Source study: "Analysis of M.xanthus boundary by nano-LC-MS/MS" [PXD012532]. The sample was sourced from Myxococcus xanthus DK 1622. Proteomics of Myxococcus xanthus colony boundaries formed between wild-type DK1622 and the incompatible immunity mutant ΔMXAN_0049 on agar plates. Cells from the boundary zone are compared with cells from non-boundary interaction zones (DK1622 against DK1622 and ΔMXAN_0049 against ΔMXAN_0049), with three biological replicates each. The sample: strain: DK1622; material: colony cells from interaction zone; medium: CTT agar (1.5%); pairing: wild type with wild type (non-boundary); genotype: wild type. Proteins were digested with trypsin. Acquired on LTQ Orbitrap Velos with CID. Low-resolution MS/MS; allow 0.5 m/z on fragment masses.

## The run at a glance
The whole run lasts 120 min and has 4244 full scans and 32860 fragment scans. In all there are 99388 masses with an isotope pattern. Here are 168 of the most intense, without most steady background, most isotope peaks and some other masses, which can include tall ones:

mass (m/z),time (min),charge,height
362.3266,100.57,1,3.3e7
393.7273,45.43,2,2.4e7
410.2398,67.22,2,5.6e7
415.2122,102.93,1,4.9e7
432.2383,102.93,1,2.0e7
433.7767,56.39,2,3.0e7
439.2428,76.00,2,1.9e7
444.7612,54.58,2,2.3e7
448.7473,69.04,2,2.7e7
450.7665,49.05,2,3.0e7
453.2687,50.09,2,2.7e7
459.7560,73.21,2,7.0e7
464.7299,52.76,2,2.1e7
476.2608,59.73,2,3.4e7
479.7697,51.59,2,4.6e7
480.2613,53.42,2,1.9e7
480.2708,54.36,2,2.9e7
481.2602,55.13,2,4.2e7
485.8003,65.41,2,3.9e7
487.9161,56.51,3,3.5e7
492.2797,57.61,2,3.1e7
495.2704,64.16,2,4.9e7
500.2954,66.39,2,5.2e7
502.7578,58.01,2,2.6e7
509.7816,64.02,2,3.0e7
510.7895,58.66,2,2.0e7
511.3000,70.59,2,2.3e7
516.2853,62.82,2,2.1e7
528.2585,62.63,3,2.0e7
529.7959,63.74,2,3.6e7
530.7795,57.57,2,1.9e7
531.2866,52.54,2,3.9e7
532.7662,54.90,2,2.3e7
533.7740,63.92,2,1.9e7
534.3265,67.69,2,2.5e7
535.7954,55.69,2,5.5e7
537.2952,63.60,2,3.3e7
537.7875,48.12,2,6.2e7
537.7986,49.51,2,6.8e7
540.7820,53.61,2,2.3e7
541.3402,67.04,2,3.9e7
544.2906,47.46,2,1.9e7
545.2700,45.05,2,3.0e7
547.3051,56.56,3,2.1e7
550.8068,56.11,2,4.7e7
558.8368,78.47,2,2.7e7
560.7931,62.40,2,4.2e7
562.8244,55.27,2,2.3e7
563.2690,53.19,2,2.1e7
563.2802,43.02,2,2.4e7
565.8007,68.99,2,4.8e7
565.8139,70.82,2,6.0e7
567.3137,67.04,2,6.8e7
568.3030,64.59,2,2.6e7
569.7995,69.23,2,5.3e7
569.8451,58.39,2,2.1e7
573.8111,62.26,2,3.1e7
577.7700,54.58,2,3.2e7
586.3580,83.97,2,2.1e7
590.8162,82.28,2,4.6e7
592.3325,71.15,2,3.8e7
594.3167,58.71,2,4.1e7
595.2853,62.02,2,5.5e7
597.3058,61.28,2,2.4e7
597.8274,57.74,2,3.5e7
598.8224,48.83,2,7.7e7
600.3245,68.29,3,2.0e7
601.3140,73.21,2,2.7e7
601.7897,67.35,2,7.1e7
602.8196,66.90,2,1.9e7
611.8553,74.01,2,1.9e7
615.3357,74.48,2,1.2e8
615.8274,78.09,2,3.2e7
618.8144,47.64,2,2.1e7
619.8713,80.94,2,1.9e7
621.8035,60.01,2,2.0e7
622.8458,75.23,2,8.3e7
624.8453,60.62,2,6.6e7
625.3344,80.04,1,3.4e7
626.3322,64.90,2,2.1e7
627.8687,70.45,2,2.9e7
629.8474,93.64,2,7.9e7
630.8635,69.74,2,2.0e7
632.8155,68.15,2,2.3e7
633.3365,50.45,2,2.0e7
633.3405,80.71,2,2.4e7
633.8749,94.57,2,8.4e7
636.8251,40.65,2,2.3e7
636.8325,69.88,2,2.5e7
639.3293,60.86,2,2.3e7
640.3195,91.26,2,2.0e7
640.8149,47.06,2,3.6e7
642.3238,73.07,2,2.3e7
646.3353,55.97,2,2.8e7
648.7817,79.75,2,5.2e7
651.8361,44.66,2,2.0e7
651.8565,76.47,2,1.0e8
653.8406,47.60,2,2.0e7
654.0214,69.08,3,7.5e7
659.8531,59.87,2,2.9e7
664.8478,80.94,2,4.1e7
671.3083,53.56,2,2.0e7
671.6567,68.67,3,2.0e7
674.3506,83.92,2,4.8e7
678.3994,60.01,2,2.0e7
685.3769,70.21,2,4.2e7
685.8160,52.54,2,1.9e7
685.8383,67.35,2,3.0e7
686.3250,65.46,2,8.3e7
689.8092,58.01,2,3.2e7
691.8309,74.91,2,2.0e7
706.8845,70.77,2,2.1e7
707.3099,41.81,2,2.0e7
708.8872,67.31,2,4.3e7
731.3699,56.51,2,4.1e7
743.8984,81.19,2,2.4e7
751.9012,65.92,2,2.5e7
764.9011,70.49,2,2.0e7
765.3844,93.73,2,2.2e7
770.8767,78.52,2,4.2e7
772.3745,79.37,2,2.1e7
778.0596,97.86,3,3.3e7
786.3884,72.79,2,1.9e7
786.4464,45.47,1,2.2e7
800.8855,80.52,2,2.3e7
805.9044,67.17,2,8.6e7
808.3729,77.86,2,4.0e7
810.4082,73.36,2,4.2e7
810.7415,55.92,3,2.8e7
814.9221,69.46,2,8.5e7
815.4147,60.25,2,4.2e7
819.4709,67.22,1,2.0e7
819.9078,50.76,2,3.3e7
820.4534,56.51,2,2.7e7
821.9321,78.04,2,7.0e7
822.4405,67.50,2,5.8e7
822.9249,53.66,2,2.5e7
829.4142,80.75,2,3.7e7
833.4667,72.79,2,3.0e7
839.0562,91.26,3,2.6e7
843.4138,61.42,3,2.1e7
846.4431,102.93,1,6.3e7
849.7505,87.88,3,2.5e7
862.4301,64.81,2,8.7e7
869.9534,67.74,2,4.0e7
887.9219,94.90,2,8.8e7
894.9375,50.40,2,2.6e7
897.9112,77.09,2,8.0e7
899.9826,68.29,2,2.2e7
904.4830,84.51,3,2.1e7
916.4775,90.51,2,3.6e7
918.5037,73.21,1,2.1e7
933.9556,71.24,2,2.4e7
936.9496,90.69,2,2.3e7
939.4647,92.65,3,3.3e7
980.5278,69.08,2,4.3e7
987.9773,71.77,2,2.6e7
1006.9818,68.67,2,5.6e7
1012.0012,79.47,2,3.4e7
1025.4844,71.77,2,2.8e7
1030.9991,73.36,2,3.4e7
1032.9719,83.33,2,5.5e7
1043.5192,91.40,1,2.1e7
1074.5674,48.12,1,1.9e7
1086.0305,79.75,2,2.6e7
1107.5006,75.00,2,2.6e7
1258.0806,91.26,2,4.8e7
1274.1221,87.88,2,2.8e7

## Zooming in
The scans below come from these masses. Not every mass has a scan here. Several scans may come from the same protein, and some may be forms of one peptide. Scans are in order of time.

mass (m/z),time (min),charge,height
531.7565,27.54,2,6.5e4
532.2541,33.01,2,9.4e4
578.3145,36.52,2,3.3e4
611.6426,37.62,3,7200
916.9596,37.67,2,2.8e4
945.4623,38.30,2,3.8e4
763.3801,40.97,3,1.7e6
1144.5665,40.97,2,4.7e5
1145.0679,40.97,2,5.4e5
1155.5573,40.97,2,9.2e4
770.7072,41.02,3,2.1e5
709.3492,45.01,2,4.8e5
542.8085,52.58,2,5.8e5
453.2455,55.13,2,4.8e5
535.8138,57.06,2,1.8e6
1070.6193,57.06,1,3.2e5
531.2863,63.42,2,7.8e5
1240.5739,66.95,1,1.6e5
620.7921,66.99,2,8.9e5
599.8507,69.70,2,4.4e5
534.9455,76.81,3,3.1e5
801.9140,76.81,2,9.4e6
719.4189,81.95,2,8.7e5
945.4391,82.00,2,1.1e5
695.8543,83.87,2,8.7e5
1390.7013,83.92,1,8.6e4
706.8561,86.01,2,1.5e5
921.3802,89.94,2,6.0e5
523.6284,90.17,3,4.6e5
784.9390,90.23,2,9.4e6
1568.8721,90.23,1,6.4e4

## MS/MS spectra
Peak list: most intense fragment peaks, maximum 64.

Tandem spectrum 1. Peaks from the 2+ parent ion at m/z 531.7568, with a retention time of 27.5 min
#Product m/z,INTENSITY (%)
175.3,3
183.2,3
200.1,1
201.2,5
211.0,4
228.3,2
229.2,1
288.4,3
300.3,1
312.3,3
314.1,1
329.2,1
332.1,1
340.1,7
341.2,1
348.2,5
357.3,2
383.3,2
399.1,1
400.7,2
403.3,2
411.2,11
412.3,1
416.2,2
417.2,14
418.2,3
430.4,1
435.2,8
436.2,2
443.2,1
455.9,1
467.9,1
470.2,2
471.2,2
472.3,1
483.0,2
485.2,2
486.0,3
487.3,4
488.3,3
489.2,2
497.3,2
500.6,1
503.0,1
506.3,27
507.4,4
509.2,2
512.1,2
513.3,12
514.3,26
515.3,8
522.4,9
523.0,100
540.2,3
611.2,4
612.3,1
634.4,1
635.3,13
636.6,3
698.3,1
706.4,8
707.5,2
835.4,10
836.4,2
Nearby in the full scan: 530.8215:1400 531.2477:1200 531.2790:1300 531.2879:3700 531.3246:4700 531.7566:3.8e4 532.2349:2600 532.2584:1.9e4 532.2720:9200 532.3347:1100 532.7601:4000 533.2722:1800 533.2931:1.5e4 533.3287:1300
Peptide call: QVEAEASGGSK, 99%
Peaks accounted for:
| m/z | ion |
|---|---|
| 211.0 | b2-NH3 |
| 228.3 | b2 |
| 340.1 | b3-NH3 |
| 348.2 | y4 |
| 411.2 | b4-NH3 |
| 412.3 | b4-NH3 isotope |
| 417.2 | y5-H2O |
| 435.2 | y5 |
| 436.2 | y5 isotope |
| 506.3 | y6 |
| 507.4 | y6 isotope |
| 523.0 | p-H2O^2+ |
| 540.2 | b5-NH3 |
| 611.2 | b6-NH3 |
| 612.3 | b6-NH3 isotope |
| 635.3 | y7 |
| 706.4 | y8 |
| 707.5 | y8 isotope |
| 835.4 | y9 |
| 836.4 | y9 isotope |

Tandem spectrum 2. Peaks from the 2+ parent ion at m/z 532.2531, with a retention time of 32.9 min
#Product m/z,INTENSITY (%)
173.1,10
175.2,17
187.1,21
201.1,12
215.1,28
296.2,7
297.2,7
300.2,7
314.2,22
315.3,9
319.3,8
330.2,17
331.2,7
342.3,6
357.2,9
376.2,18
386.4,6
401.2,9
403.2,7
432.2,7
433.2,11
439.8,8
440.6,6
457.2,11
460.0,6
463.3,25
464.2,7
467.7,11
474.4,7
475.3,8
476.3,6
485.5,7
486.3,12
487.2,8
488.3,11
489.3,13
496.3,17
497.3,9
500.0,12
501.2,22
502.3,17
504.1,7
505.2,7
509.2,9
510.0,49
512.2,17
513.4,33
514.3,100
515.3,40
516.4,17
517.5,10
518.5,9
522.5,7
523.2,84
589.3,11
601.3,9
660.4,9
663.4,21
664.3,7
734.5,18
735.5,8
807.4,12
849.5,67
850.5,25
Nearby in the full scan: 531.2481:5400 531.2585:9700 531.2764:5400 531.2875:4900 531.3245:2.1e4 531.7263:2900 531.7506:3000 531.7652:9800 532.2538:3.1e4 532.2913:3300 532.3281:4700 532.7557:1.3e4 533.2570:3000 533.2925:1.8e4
Peptide call: TLDAEASGGSR, 99%
Peaks accounted for:
| m/z | ion |
|---|---|
| 175.2 | y1 |
| 187.1 | a2 |
| 215.1 | b2 |
| 319.3 | y3 |
| 330.2 | b3 |
| 376.2 | y4 |
| 401.2 | b4 |
| 463.3 | y5 |
| 464.2 | y5 isotope |
| 512.2 | b5-H2O |
| 523.2 | p-H2O^2+ |
| 601.3 | b6 |
| 663.4 | y7 |
| 664.3 | y7 isotope |
| 734.5 | y8 |
| 735.5 | y8 isotope |
| 849.5 | y9 |
| 850.5 | y9 isotope |

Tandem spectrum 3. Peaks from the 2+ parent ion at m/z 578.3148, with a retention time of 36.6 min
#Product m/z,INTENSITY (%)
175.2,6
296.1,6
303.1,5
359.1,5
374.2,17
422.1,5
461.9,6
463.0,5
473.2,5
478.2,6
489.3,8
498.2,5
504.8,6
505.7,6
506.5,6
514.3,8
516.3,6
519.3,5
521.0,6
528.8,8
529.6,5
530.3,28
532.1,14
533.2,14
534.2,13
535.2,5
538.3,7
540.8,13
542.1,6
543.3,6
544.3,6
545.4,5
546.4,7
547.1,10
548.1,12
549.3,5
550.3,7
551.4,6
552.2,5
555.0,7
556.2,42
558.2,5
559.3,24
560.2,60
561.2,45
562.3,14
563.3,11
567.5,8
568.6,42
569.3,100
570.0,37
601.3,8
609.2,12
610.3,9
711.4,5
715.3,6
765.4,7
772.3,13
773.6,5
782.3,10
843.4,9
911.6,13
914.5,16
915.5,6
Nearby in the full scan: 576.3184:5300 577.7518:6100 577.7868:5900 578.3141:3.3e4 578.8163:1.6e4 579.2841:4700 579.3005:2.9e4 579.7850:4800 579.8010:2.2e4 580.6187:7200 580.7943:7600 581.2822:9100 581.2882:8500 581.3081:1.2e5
Peptide call: QLAAGNAGVAQR, 99%
Peaks accounted for:
| m/z | ion |
|---|---|
| 175.2 | y1 |
| 296.1 | b3-NH3 |
| 303.1 | y2 |
| 374.2 | y3 |
| 473.2 | y4 |
| 514.3 | y11^2+ |
| 530.3 | y5 |
| 569.3 | p-H2O^2+ |
| 601.3 | y6 |
| 609.2 | b7-NH3 |
| 715.3 | y7 |
| 765.4 | b9-NH3 |
| 772.3 | y8 |
| 782.3 | b9 |
| 843.4 | y9 |
| 914.5 | y10 |
| 915.5 | y10 isotope |

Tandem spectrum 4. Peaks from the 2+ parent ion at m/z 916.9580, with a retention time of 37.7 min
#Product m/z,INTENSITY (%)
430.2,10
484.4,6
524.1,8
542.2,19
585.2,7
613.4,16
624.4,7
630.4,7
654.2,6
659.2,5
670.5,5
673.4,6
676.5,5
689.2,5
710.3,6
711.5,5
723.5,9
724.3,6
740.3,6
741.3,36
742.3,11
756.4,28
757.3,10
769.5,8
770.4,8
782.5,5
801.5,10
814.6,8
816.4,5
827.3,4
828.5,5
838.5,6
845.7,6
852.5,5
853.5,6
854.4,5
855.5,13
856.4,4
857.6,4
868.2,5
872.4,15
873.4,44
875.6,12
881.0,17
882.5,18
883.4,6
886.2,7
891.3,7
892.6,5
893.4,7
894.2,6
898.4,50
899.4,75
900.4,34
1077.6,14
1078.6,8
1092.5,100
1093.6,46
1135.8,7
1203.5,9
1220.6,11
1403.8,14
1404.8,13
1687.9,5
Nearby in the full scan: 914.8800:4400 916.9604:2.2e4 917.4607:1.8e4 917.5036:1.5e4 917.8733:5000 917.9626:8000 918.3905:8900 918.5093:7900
Peptide call: AAAGEAAAQPAPAPTQPDAK, 99%
Peaks accounted for:
| m/z | ion |
|---|---|
| 430.2 | y4 |
| 524.1 | b7-H2O |
| 542.2 | b7 |
| 613.4 | b8 |
| 659.2 | y6 |
| 723.5 | b9-H2O |
| 741.3 | b9 |
| 742.3 | b9 isotope |
| 756.4 | y7 |
| 757.3 | y7 isotope |
| 801.5 | y17-H2O^2+ |
| 827.3 | y8 |
| 838.5 | b10 |
| 872.4 | y19-H2O^2+ |
| 892.6 | b11-NH3 |
| 1077.6 | b13 |
| 1078.6 | b13 isotope |
| 1092.5 | y11 |
| 1093.6 | y11 isotope |
| 1220.6 | y12 |
| 1403.8 | b16 |
| 1404.8 | b16 isotope |

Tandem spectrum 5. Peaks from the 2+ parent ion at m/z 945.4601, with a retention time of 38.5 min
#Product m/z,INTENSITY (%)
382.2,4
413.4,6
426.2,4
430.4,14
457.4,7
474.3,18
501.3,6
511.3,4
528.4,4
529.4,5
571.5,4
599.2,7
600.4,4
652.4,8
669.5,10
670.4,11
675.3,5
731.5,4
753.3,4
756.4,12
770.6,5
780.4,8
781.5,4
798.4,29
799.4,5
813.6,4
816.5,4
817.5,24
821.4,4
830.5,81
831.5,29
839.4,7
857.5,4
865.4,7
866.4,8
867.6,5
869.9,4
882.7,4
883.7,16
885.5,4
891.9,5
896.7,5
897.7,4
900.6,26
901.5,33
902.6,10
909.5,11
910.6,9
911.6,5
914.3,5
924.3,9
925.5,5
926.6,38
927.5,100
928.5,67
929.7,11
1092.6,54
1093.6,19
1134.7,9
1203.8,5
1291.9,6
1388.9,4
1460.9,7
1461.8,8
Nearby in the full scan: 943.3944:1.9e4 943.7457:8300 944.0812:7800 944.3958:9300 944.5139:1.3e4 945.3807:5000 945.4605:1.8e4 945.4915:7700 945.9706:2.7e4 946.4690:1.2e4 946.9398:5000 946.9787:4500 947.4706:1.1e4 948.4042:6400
Relative to scan 4, the neutral mass is about 57.00 Da heavier. Shared peaks include scan 4's y4, y7 and y11. Moved by the same mass: that scan's b7 to 599.2 (b8 here), b8 to 670.4 (b9 here), b9 to 798.4 (b10 here), b13 to 1134.7 (b14 here), b16 to 1460.9 (b17 here).
Peptide call: GAAAGEAAAQPAPAPTQPDAK, 50% or something unlisted, 50%
Peaks accounted for:
| m/z | ion |
|---|---|
| 413.4 | y4-NH3 |
| 430.4 | y4 |
| 457.4 | b6 |
| 528.4 | b7 |
| 571.5 | a8 |
| 599.2 | b8 |
| 652.4 | b9-H2O |
| 670.4 | b9 |
| 756.4 | y7 |
| 780.4 | b10-H2O |
| 798.4 | b10 |
| 799.4 | b10 isotope |
| 924.3 | y9 |
| 925.5 | y9 isotope |
| 1092.6 | y11 |
| 1093.6 | y11 isotope |
| 1134.7 | b14 |
| 1291.9 | y13 |
| 1460.9 | b17 |
| 1461.8 | b17 isotope |

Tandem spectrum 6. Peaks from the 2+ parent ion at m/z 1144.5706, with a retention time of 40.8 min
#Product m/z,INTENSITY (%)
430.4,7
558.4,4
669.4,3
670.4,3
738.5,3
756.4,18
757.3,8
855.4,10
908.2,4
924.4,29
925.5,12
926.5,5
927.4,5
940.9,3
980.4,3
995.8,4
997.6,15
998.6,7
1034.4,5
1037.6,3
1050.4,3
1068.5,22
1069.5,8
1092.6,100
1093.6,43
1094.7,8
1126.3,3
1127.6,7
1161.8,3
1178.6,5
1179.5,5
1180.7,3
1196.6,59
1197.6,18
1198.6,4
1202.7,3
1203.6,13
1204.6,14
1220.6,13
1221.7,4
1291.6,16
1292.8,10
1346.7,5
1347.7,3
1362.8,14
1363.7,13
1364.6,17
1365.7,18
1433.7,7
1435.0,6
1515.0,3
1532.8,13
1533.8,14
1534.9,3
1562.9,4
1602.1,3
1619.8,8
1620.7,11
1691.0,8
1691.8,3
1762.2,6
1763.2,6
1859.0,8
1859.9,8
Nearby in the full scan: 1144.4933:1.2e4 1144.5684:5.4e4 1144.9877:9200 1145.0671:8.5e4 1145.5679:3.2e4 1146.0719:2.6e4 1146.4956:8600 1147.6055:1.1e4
Compared with scan 4, the neutral mass is about 455.23 Da heavier. Shared peaks include that scan's y4, y7, y11 and y12. Moved by the same mass: that scan's b7 to 997.6 (b12 here), b8 to 1068.5 (b13 here), b9 to 1196.6 (b14 here), b13 to 1532.8 (b18 here), b16 to 1859.0 (b21 here).
Peptide call: AAQQGAAAGEAAAQPAPAPTQPDAK, 99%
Peaks accounted for:
| m/z | ion |
|---|---|
| 430.4 | y4 |
| 558.4 | y5 |
| 669.4 | b8 |
| 738.5 | y7-H2O |
| 756.4 | y7 |
| 757.3 | y7 isotope |
| 855.4 | b10 |
| 924.4 | y9 |
| 925.5 | y9 isotope |
| 980.4 | b12-NH3 |
| 997.6 | b12 |
| 998.6 | b12 isotope |
| 1050.4 | b13-H2O |
| 1068.5 | b13 |
| 1069.5 | b13 isotope |
| 1092.6 | y11 |
| 1093.6 | y11 isotope |
| 1178.6 | b14-H2O |
| 1196.6 | b14 |
| 1197.6 | b14 isotope |
| 1202.7 | y12-H2O |
| 1203.6 | y12-NH3 |
| 1220.6 | y12 |
| 1221.7 | y12 isotope |
| 1291.6 | y13 |
| 1346.7 | b16-H2O |
| 1362.8 | y14 |
| 1363.7 | y14 isotope |
| 1364.6 | b16 |
| 1365.7 | b16 isotope |
| 1532.8 | b18 |
| 1533.8 | b18 isotope |
| 1562.9 | y16 |
| 1619.8 | y17 |
| 1691.0 | y18 |
| 1691.8 | y18 isotope |
| 1859.0 | b21 |
| 1859.9 | b21 isotope |

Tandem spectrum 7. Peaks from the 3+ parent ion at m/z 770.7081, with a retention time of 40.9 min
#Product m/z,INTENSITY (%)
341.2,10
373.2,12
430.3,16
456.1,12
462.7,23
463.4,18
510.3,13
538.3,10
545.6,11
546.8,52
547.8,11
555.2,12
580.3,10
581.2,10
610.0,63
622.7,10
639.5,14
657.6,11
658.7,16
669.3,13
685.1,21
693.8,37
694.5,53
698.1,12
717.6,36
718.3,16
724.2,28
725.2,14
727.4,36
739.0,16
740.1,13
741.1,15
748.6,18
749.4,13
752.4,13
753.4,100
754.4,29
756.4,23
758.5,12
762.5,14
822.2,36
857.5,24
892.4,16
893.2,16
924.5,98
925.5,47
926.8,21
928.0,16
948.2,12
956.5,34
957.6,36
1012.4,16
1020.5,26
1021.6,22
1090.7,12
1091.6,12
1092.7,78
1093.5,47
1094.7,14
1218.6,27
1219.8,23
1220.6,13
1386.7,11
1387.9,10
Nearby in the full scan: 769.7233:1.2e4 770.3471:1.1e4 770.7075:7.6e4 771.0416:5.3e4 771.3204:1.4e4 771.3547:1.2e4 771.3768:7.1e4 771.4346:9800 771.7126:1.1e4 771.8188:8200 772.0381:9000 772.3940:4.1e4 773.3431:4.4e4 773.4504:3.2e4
Relative to scan 6, the neutral mass is about 21.98 Da heavier. Recurring here: that scan's b8, y4, y7, y9 and y11. Shifted by that mass: that scan's b14 to 1218.6, b16 to 1386.7.
Peptide call: AAQQGAAAGEAAAQPAPAPTQPDAK and a sodium ion in place of a proton (+21.982 Da), position not fixed by the fragments, 90%
Peaks accounted for:
| m/z | ion |
|---|---|
| 430.3 | y4 |
| 456.1 | b5 |
| 510.3 | b12^2+ or b6-NH3 |
| 546.8 | y11^2+ |
| 580.3 | b7-H2O |
| 610.0 | b14^2+ |
| 658.7 | b15^2+ |
| 669.3 | b8 |
| 685.1 | b16-H2O^2+ |
| 693.8 | b16^2+ |
| 717.6 | y15^2+ |
| 756.4 | y7 |
| 892.4 | y19^2+ |
| 924.5 | y9 |
| 925.5 | y9 isotope |
| 956.5 | y21^2+ |
| 1020.5 | y22^2+ |
| 1092.7 | y11 |
| 1093.5 | y11 isotope |
| 1218.6 | b14 |
| 1219.8 | b14 isotope |
| 1386.7 | b16 |
| 1387.9 | b16 isotope |

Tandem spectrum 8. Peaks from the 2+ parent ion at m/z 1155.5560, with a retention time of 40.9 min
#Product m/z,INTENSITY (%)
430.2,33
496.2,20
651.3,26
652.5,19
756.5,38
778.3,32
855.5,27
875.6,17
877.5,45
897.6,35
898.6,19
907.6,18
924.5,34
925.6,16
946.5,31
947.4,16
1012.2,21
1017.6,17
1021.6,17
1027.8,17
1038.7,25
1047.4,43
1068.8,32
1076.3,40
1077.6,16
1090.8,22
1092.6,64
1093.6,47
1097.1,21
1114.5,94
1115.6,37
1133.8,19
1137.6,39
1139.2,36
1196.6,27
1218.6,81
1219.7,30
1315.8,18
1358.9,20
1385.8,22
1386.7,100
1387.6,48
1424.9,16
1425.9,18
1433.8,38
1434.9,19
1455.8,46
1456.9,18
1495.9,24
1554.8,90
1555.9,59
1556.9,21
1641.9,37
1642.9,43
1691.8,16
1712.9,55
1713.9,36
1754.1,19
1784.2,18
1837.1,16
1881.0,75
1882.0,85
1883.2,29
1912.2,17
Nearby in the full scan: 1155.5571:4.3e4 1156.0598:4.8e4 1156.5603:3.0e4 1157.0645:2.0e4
Peptide call: AAQQGAAAGEAAAQPAPAPTQPDAK + a sodium ion in place of a proton (+21.982 Da) (site open), 40% or something unlisted, 60%
Peaks accounted for:
| m/z | ion |
|---|---|
| 430.2 | y4 |
| 651.3 | b8-H2O |
| 756.5 | y7 |
| 877.5 | b10 |
| 907.6 | y9-NH3 |
| 924.5 | y9 |
| 925.6 | y9 isotope |
| 1092.6 | y11 |
| 1093.6 | y11 isotope |
| 1218.6 | b14 |
| 1219.7 | b14 isotope |
| 1386.7 | b16 |
| 1387.6 | b16 isotope |
| 1433.8 | y15 |
| 1434.9 | y15 isotope |
| 1554.8 | b18 |
| 1555.9 | b18 isotope |
| 1641.9 | y17 |
| 1642.9 | y17 isotope |
| 1712.9 | y18 |
| 1713.9 | y18 isotope |
| 1881.0 | b21 |
| 1882.0 | b21 isotope |

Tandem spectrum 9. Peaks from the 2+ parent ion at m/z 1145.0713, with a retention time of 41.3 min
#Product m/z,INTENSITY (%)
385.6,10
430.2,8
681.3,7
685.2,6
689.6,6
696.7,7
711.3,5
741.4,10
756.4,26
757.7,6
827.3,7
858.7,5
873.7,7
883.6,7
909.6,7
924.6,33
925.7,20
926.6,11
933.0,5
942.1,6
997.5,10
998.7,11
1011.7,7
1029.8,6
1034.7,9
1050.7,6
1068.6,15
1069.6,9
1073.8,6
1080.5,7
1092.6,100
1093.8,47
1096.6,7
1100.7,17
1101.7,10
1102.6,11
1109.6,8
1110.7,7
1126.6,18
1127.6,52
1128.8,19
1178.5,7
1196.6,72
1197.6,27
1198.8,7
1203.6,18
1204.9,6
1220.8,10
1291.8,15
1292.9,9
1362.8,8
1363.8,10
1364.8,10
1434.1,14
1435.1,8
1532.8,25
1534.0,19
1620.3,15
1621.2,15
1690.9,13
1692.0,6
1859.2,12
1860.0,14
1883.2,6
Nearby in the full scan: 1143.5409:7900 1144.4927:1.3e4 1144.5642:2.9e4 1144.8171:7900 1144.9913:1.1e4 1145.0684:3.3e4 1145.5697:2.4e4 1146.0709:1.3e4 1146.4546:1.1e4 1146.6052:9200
Peptide call: AAQQGAAAGEAAAQPAPAPTQPDAK selected as M+1, 90%
Peaks accounted for:
| m/z | ion |
|---|---|
| 430.2 | y4 |
| 756.4 | y7 |
| 909.6 | b11-NH3 |
| 924.6 | y9 |
| 925.7 | y9 isotope |
| 997.5 | b12 |
| 1050.7 | b13-H2O |
| 1068.6 | b13 |
| 1069.6 | b13 isotope |
| 1073.8 | y23^2+ |
| 1092.6 | y11 |
| 1093.8 | y11 isotope |
| 1178.5 | b14-H2O |
| 1196.6 | b14 |
| 1197.6 | b14 isotope |
| 1203.6 | y12-NH3 |
| 1220.8 | y12 |
| 1291.8 | y13 |
| 1292.9 | y13 isotope |
| 1362.8 | y14 |
| 1434.1 | y15 |
| 1435.1 | y15 isotope |
| 1532.8 | b18 |
| 1534.0 | b18 isotope |
| 1690.9 | y18 |
| 1692.0 | y18 isotope |
| 1859.2 | b21 |
| 1860.0 | b21 isotope |

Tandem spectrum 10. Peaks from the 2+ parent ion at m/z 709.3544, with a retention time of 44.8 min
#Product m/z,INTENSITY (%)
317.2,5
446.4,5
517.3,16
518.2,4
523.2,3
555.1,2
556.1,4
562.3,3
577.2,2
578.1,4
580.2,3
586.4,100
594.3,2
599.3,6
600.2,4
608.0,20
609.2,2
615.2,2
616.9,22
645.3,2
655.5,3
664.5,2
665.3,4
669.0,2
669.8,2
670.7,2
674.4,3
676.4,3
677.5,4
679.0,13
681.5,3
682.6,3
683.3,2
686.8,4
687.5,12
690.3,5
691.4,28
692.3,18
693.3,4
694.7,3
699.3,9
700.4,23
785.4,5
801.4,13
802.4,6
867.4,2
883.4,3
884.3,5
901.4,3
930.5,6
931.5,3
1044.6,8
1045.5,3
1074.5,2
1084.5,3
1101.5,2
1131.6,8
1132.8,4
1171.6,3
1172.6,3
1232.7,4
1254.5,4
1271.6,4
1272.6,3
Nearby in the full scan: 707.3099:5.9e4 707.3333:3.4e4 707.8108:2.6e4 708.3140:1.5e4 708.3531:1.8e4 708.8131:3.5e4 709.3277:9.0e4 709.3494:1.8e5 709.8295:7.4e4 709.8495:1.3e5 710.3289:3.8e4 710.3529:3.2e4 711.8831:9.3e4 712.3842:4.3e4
Peptide call: ANTSNENAVAEAVK, 99%
Peaks accounted for:
| m/z | ion |
|---|---|
| 317.2 | y3 |
| 446.4 | y4 |
| 517.3 | y5 |
| 518.2 | y5 isotope |
| 599.3 | b6-H2O |
| 608.0 | y12-H2O^2+ |
| 616.9 | y12^2+ |
| 687.5 | y7 |
| 700.4 | p-H2O^2+ |
| 785.4 | b8-NH3 |
| 801.4 | y8 |
| 802.4 | b8 |
| 883.4 | b9-H2O |
| 884.3 | b9-NH3 |
| 901.4 | b9 |
| 930.5 | y9 |
| 931.5 | y9 isotope |
| 1044.6 | y10 |
| 1045.5 | y10 isotope |
| 1084.5 | b11-NH3 |
| 1101.5 | b11 |
| 1131.6 | y11 |
| 1132.8 | y11 isotope |
| 1172.6 | b12 |
| 1232.7 | y12 |
| 1254.5 | b13-NH3 |
| 1271.6 | b13 |
| 1272.6 | b13 isotope |

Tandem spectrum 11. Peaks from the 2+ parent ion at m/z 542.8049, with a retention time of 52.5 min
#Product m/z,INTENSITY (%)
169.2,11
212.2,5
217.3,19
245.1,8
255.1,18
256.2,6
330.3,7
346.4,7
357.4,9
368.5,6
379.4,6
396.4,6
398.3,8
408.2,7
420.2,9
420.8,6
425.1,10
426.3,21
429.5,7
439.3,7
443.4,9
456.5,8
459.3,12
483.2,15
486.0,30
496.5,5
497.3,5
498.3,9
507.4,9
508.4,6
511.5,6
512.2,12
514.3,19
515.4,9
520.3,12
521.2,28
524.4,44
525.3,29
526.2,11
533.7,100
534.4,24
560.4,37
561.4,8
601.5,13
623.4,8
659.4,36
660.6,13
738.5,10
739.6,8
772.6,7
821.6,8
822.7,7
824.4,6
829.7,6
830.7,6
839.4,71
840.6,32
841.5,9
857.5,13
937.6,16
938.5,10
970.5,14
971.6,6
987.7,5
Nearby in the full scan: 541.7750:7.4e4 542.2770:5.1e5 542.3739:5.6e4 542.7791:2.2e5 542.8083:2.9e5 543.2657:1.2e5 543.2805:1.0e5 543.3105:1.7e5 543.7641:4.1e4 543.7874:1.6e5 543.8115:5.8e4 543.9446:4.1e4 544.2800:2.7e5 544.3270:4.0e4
Peptide call: PGTGLVTINGR, 99%
Peaks accounted for:
| m/z | ion |
|---|---|
| 256.2 | b3 |
| 330.3 | y6^2+ |
| 398.3 | a5 |
| 408.2 | b5-H2O |
| 426.3 | b5 |
| 459.3 | y4 |
| 497.3 | a6 |
| 507.4 | b6-H2O |
| 533.7 | p-H2O^2+ |
| 560.4 | y5 |
| 561.4 | y5 isotope |
| 659.4 | y6 |
| 660.6 | y6 isotope |
| 772.6 | y7 |
| 970.5 | y10-NH3 |
| 971.6 | y10-NH3 isotope |
| 987.7 | y10 |

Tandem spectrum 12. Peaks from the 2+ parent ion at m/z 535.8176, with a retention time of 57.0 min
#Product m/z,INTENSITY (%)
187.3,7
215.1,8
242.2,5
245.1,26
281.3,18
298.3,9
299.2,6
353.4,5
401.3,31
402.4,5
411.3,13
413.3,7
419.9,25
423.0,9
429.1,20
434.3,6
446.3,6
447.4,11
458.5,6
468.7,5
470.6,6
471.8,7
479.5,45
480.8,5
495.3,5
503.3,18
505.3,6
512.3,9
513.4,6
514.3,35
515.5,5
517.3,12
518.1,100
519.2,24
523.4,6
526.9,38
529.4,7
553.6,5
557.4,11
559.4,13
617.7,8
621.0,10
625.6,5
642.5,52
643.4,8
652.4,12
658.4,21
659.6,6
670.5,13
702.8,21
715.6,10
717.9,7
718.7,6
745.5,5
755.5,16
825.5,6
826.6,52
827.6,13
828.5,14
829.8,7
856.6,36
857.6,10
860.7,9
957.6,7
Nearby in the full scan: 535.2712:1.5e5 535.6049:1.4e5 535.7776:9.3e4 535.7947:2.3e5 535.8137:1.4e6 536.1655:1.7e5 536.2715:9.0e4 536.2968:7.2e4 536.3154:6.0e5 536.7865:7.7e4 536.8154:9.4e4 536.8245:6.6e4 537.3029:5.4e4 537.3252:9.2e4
Peptide call: ITTIQIRPE, 99%
Peaks accounted for:
| m/z | ion |
|---|---|
| 187.3 | a2 |
| 215.1 | b2 |
| 245.1 | y2 |
| 298.3 | b3-H2O |
| 401.3 | y3 |
| 402.4 | y3 isotope |
| 411.3 | b4-H2O |
| 419.9 | y7-H2O^2+ |
| 479.5 | y8^2+ |
| 514.3 | y4 |
| 515.5 | y4 isotope |
| 526.9 | p-H2O^2+ |
| 529.4 | a5 |
| 557.4 | b5 |
| 642.5 | y5 |
| 643.4 | y5 isotope |
| 652.4 | b6-H2O |
| 670.5 | b6 |
| 755.5 | y6 |
| 826.6 | b7 |
| 827.6 | b7 isotope |
| 856.6 | y7 |
| 857.6 | y7 isotope |
| 957.6 | y8 |

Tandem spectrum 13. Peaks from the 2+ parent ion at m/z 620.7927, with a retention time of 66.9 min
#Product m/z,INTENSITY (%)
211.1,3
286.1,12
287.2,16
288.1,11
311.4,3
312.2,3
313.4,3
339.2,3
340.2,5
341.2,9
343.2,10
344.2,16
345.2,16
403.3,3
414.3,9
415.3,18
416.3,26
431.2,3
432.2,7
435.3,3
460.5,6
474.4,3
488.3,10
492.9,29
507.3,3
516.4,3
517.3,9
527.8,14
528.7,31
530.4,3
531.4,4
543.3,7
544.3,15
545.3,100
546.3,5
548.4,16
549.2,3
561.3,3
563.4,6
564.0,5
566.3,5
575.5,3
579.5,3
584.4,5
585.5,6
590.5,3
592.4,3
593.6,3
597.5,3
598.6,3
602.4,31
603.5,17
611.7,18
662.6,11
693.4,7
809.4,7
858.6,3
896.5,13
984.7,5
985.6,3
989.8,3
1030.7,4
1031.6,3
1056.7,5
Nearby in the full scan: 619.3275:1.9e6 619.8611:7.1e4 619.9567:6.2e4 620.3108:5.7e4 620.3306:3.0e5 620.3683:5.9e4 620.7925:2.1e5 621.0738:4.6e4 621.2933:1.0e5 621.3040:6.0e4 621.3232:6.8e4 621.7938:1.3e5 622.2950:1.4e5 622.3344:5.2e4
Peptide call: ALC[Carbamidomethyl]SFNPEFR, 99%
Peaks accounted for:
| m/z | ion |
|---|---|
| 345.2 | b3 |
| 414.3 | b4-H2O |
| 415.3 | b4-NH3 |
| 432.2 | b4 |
| 528.7 | y8^2+ |
| 530.4 | y4-H2O |
| 531.4 | y4-NH3 |
| 548.4 | y4 |
| 549.2 | y4 isotope |
| 561.3 | b5-H2O |
| 611.7 | p-H2O^2+ |
| 662.6 | y5 |
| 693.4 | b6 |
| 809.4 | y6 |
| 896.5 | y7 |

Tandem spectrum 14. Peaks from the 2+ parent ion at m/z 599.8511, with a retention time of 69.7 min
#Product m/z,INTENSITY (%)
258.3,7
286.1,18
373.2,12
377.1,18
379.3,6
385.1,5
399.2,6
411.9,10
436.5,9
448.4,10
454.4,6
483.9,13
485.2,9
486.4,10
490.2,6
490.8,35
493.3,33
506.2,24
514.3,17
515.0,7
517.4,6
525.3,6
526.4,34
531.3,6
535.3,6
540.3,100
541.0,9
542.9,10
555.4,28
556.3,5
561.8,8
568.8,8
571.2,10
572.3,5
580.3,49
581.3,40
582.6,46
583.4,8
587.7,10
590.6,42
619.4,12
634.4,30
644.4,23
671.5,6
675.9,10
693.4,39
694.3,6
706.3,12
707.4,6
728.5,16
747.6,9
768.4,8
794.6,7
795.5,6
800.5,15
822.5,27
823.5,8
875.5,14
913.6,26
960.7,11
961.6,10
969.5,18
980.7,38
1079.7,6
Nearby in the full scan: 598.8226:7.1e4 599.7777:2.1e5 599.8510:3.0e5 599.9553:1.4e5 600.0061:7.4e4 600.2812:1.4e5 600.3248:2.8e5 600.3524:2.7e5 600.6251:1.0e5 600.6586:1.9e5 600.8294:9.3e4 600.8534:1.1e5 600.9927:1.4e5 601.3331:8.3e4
Peptide call: VWIRPGTGLVT, 99%
Peaks accounted for:
| m/z | ion |
|---|---|
| 258.3 | a2 |
| 286.1 | b2 |
| 399.2 | b3 |
| 490.8 | b9^2+ |
| 540.3 | b10^2+ |
| 555.4 | b4 |
| 556.3 | b4 isotope |
| 590.6 | p-H2O^2+ |
| 634.4 | b5-H2O |
| 644.4 | y7 |
| 800.5 | y8 |
| 913.6 | y9 |
| 980.7 | b9 |
| 1079.7 | b10 |

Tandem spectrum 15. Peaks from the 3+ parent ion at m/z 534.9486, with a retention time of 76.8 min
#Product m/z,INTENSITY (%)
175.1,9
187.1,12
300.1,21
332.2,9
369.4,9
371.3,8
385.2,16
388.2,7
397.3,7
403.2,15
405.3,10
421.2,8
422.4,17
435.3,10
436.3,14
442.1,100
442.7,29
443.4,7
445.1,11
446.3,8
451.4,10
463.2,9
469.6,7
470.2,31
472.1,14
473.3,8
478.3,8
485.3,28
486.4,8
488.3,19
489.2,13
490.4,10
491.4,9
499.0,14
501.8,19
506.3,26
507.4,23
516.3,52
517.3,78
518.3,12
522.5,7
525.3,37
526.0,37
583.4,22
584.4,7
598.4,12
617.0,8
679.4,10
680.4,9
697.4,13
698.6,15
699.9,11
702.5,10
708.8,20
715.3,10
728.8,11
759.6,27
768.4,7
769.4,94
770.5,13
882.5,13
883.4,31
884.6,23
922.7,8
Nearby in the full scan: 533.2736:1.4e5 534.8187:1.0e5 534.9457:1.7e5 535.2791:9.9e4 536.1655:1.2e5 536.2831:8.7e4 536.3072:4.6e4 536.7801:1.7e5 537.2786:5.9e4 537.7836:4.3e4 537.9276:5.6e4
Peptide call: SVSDVLNEGDEVLVK, 90%
Peaks accounted for:
| m/z | ion |
|---|---|
| 187.1 | b2 |
| 442.1 | b9-H2O^2+ |
| 445.1 | y8^2+ |
| 451.4 | b9^2+ |
| 470.2 | b5-H2O |
| 488.3 | b5 |
| 501.8 | y9^2+ |
| 679.4 | b13^2+ |
| 702.5 | y6 |
| 708.8 | y13^2+ |
| 715.3 | b7 |
| 728.8 | b14^2+ |
| 759.6 | y7 |
| 883.4 | b9-H2O |
| 884.6 | b9-H2O isotope |

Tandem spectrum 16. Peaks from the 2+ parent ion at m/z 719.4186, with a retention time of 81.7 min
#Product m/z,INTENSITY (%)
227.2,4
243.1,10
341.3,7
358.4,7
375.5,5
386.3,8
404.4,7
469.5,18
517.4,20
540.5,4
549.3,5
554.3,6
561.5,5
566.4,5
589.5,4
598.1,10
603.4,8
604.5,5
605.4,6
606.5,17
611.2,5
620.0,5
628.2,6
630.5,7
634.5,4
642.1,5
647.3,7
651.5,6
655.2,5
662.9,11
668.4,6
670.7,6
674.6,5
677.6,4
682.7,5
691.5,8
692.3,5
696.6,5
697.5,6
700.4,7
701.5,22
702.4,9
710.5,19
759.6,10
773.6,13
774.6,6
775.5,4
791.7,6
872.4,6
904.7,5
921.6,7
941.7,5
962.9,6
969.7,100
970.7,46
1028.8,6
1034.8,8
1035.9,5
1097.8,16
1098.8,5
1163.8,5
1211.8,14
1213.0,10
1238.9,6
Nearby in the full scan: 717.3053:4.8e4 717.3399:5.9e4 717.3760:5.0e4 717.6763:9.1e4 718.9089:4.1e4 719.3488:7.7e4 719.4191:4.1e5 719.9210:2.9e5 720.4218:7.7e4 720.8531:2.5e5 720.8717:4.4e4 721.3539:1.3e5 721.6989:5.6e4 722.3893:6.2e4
Peptide call: ILNQPLEILEQK, 99%
Peaks accounted for:
| m/z | ion |
|---|---|
| 227.2 | b2 |
| 341.3 | b3 |
| 386.3 | y3-H2O |
| 404.4 | y3 |
| 469.5 | b4 |
| 517.4 | y4 |
| 566.4 | b5 |
| 606.5 | y10^2+ |
| 630.5 | y5 |
| 651.5 | a6 |
| 662.9 | y11^2+ |
| 710.5 | p-H2O^2+ |
| 759.6 | y6 |
| 791.7 | b7-NH3 |
| 904.7 | b8-NH3 |
| 921.6 | b8 |
| 969.7 | y8 |
| 970.7 | y8 isotope |
| 1034.8 | b9 |
| 1035.9 | b9 isotope |
| 1097.8 | y9 |
| 1098.8 | y9 isotope |
| 1163.8 | b10 |
| 1211.8 | y10 |
| 1213.0 | y10 isotope |

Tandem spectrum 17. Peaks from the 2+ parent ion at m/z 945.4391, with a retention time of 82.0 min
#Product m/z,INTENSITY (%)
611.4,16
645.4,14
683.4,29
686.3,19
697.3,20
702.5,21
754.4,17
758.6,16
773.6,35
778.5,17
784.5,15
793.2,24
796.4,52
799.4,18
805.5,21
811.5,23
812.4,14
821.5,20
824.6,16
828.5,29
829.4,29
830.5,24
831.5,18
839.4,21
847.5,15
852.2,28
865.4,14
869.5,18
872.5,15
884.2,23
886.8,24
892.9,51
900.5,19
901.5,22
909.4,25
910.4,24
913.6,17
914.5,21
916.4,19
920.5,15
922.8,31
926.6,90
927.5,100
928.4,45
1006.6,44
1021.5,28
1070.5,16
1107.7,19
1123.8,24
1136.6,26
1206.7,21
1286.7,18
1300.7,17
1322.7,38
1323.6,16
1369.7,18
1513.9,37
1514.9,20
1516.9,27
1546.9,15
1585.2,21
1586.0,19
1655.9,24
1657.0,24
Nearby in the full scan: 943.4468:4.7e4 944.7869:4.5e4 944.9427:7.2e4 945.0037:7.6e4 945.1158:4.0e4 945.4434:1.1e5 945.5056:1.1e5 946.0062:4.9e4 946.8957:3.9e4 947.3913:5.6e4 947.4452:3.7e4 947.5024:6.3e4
Peptide call: VPFSHWDTFSPEDVAR, 90%
Peaks accounted for:
| m/z | ion |
|---|---|
| 686.3 | y6 |
| 754.4 | b6 |
| 773.6 | y7 |
| 847.5 | y14^2+ |
| 869.5 | b7 |
| 920.5 | y8 |
| 1021.5 | y9 |
| 1136.6 | y10 |
| 1322.7 | y11 |
| 1323.6 | y11 isotope |
| 1546.9 | y13 |

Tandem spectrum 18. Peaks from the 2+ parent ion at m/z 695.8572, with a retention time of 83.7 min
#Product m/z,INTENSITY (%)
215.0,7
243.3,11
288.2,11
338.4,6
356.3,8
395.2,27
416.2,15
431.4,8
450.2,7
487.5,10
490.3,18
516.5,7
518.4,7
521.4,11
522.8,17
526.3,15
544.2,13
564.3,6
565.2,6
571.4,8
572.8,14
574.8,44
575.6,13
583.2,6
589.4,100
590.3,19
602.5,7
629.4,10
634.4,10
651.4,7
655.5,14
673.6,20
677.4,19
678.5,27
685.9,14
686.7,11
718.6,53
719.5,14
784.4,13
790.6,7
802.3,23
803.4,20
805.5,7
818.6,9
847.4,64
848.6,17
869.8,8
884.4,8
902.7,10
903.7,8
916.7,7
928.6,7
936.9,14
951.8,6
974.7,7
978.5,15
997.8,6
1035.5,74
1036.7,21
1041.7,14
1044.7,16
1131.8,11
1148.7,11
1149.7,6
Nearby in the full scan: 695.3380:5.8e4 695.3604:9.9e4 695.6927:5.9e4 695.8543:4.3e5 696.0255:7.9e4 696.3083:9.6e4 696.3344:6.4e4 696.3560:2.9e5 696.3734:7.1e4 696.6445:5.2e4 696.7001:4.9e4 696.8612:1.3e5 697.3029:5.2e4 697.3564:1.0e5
Peptide call: ELIGMEEPGFLR, 99%
Peaks accounted for:
| m/z | ion |
|---|---|
| 243.3 | b2 |
| 288.2 | y2 |
| 338.4 | b3-H2O |
| 356.3 | b3 |
| 395.2 | b4-H2O |
| 518.4 | y9^2+ |
| 526.3 | b5-H2O |
| 544.2 | b5 |
| 571.4 | y5-H2O |
| 574.8 | y10^2+ |
| 589.4 | y5 |
| 590.3 | y5 isotope |
| 718.6 | y6 |
| 719.5 | y6 isotope |
| 784.4 | b7-H2O |
| 802.3 | b7 |
| 847.4 | y7 |
| 848.6 | y7 isotope |
| 978.5 | y8 |
| 1035.5 | y9 |
| 1148.7 | y10 |
| 1149.7 | y10 isotope |

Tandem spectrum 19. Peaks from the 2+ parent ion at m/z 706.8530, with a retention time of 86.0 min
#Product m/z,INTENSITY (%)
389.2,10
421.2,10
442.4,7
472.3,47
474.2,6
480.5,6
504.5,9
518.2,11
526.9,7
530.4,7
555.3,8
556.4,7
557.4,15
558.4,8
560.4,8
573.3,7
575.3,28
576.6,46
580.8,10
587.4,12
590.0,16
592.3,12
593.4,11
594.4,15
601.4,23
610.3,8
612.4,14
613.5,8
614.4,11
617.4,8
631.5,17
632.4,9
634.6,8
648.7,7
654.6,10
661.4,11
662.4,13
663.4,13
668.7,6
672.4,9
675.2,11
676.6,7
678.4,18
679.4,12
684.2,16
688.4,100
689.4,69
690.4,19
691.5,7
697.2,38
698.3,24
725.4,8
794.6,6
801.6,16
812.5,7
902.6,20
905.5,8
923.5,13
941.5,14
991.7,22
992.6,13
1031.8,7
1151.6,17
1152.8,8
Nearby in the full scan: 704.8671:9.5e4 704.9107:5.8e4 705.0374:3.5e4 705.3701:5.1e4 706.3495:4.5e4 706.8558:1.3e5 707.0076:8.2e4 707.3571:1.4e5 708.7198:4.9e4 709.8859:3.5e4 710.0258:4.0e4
Peptide call: SFFETLSEPLSR, 99%
Peaks accounted for:
| m/z | ion |
|---|---|
| 472.3 | y4 |
| 590.0 | y10^2+ |
| 594.4 | b5-H2O |
| 601.4 | y5 |
| 612.4 | b5 |
| 663.4 | y11^2+ |
| 688.4 | y6 |
| 725.4 | b6 |
| 794.6 | b7-H2O |
| 801.6 | y7 |
| 812.5 | b7 |
| 902.6 | y8 |
| 923.5 | b8-H2O |
| 941.5 | b8 |
| 1151.6 | b10 |
| 1152.8 | b10 isotope |

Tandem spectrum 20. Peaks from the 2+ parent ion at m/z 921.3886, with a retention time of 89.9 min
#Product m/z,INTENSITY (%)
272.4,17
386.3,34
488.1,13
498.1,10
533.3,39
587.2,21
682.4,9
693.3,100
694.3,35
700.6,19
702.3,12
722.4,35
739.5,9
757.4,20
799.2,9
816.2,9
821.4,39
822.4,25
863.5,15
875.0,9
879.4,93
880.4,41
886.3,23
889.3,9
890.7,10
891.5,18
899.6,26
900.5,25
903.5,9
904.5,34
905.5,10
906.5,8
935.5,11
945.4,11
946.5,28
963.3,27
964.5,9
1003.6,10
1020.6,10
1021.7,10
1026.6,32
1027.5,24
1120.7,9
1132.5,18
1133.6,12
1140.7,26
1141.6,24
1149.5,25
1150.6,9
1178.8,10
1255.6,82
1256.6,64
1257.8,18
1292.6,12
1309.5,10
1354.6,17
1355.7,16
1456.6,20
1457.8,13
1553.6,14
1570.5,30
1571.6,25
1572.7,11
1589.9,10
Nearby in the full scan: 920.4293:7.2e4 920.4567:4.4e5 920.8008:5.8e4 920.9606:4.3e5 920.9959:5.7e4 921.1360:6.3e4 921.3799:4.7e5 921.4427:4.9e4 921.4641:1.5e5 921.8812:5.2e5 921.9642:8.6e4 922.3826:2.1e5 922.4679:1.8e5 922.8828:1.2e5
Peptide call: ADDDAVDNFWC[Carbamidomethyl]FNPR, 90%
Peaks accounted for:
| m/z | ion |
|---|---|
| 386.3 | y3 |
| 488.1 | b5 |
| 533.3 | y4 |
| 587.2 | b6 |
| 693.3 | y5 |
| 694.3 | y5 isotope |
| 702.3 | b7 |
| 799.2 | b8-NH3 |
| 816.2 | b8 |
| 879.4 | y6 |
| 880.4 | y6 isotope |
| 945.4 | b9-H2O |
| 963.3 | b9 |
| 964.5 | b9 isotope |
| 1026.6 | y7 |
| 1027.5 | y7 isotope |
| 1140.7 | y8 |
| 1141.6 | y8 isotope |
| 1149.5 | b10 |
| 1150.6 | b10 isotope |
| 1255.6 | y9 |
| 1256.6 | y9 isotope |
| 1292.6 | b11-NH3 |
| 1309.5 | b11 |
| 1354.6 | y10 |
| 1355.7 | y10 isotope |
| 1456.6 | b12 |
| 1457.8 | b12 isotope |
| 1553.6 | b13-NH3 |
| 1570.5 | b13 |
| 1571.6 | b13 isotope |

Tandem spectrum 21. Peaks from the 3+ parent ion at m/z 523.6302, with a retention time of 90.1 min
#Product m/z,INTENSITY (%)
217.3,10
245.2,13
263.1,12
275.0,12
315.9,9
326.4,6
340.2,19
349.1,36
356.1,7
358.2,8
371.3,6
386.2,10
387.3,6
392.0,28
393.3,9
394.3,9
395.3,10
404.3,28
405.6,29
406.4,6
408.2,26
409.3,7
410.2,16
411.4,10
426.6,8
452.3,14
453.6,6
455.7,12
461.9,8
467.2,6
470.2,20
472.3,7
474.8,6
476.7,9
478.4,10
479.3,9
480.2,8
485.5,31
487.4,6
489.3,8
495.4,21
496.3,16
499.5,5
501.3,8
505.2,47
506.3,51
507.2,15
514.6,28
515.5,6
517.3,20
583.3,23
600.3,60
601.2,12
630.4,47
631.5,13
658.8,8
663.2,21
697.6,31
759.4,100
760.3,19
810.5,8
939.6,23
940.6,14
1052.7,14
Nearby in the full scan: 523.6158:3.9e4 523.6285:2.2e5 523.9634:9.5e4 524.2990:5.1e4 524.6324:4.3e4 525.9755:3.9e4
Relative to scan 16, the neutral mass is about 131.05 Da heavier. Shared peaks include scan 16's y3, y4, y5, y6 and y11^2+. Moved by the same mass: that scan's b2 to 358.2 (b3 here), b3 to 472.3 (b4 here), b4 to 600.3 (b5 here), b5 to 697.6 (b6 here), b8 to 1052.7 (b9 here).
Peptide call: MILNQPLEILEQK, 99%
Peaks accounted for:
| m/z | ion |
|---|---|
| 245.2 | b2 |
| 275.0 | y2 |
| 315.9 | y5^2+ |
| 340.2 | b6-H2O^2+ or b3-H2O |
| 349.1 | b6^2+ |
| 358.2 | b3 |
| 371.3 | y6-H2O^2+ |
| 386.2 | y3-H2O |
| 404.3 | y3 |
| 470.2 | b8^2+ |
| 472.3 | b4 |
| 485.5 | y8^2+ |
| 517.3 | y4 |
| 583.3 | b5-NH3 or b10^2+ |
| 600.3 | b5 |
| 601.2 | b5 isotope |
| 630.4 | y5 |
| 631.5 | y5 isotope |
| 663.2 | y11^2+ |
| 697.6 | b6 |
| 759.4 | y6 |
| 760.3 | y6 isotope |
| 810.5 | b7 |
| 939.6 | b8 |
| 940.6 | b8 isotope |
| 1052.7 | b9 |

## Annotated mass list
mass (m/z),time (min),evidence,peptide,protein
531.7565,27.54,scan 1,QVEAEASGGSK,Lipoprotein (Q1DGB8)
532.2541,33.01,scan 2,TLDAEASGGSR,Lipoprotein (Q1DGB8)
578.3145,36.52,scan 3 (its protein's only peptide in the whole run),QLAAGNAGVAQR,Tetratricopeptide repeat protein (Q1D835) (rests on one peptide)
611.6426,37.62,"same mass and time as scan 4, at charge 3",AAAGEAAAQPAPAPTQPDAK,pnp
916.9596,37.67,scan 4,AAAGEAAAQPAPAPTQPDAK,pnp
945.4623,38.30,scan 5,GAAAGEAAAQPAPAPTQPDAK (uncertain),"pnp, if the peptide is right"
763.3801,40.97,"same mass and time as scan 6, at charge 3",AAQQGAAAGEAAAQPAPAPTQPDAK,pnp
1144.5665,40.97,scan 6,AAQQGAAAGEAAAQPAPAPTQPDAK,pnp
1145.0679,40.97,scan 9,AAQQGAAAGEAAAQPAPAPTQPDAK selected as M+1,pnp
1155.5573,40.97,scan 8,AAQQGAAAGEAAAQPAPAPTQPDAK with a sodium ion in place of a proton (+21.982 Da) (unlocalised) (only a guess),"pnp, if the peptide is right"
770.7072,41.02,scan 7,AAQQGAAAGEAAAQPAPAPTQPDAK + a sodium ion in place of a proton (+21.982 Da) (site open),pnp
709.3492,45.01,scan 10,ANTSNENAVAEAVK,Knr4/Smi1-like domain-containing protein (Q1DBU4)
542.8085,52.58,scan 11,PGTGLVTINGR,rpsI
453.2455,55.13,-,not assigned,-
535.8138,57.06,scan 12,ITTIQIRPE,pnp
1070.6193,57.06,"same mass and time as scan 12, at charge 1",ITTIQIRPE,pnp
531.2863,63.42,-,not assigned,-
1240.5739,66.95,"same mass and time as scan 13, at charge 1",ALC[Carbamidomethyl]SFNPEFR,rpsI
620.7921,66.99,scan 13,ALC[Carbamidomethyl]SFNPEFR,rpsI
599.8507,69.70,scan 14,VWIRPGTGLVT,rpsI
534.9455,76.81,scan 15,SVSDVLNEGDEVLVK,pnp
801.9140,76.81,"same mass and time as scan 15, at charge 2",SVSDVLNEGDEVLVK,pnp
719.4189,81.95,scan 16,ILNQPLEILEQK,rpsI
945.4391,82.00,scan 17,VPFSHWDTFSPEDVAR,tldD
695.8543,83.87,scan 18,ELIGMEEPGFLR,Knr4/Smi1-like domain-containing protein (Q1DBU4)
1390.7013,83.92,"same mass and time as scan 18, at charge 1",ELIGMEEPGFLR,Knr4/Smi1-like domain-containing protein (Q1DBU4)
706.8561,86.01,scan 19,SFFETLSEPLSR,DnaK family protein (Q1CWT5)
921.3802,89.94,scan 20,ADDDAVDNFWC[Carbamidomethyl]FNPR,Knr4/Smi1-like domain-containing protein (Q1DBU4)
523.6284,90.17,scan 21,MILNQPLEILEQK,rpsI
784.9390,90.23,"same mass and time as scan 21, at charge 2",MILNQPLEILEQK,rpsI
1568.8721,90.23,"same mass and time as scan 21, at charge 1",MILNQPLEILEQK,rpsI

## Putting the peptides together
- Scans 1 and 2: 2 peptides of Lipoprotein (MXAN_0022, Q1DGB8). These scans cover residues 163-173 and 203-213 of its 255 residues.
- Scans 4, 6, 7, 9, 12 and 15: 4 peptides of Polyribonucleotide nucleotidyltransferase (pnp, Q1DAM1). These scans cover residues 555-563, 661-675 and 697-721 of its 722 residues. Scans 5 and 8 may belong here too.
- Scans 10, 18 and 20: 3 peptides of Knr4/Smi1-like domain-containing protein (MXAN_1627, Q1DBU4). These scans cover residues 2-15, 73-84 and 114-128 of its 182 residues.
- Scans 11, 13, 14, 16 and 21: 5 peptides of Small ribosomal subunit protein uS9 (rpsI, Q1DAU4). These scans cover residues 22-36, 49-61 and 89-98 of its 133 residues.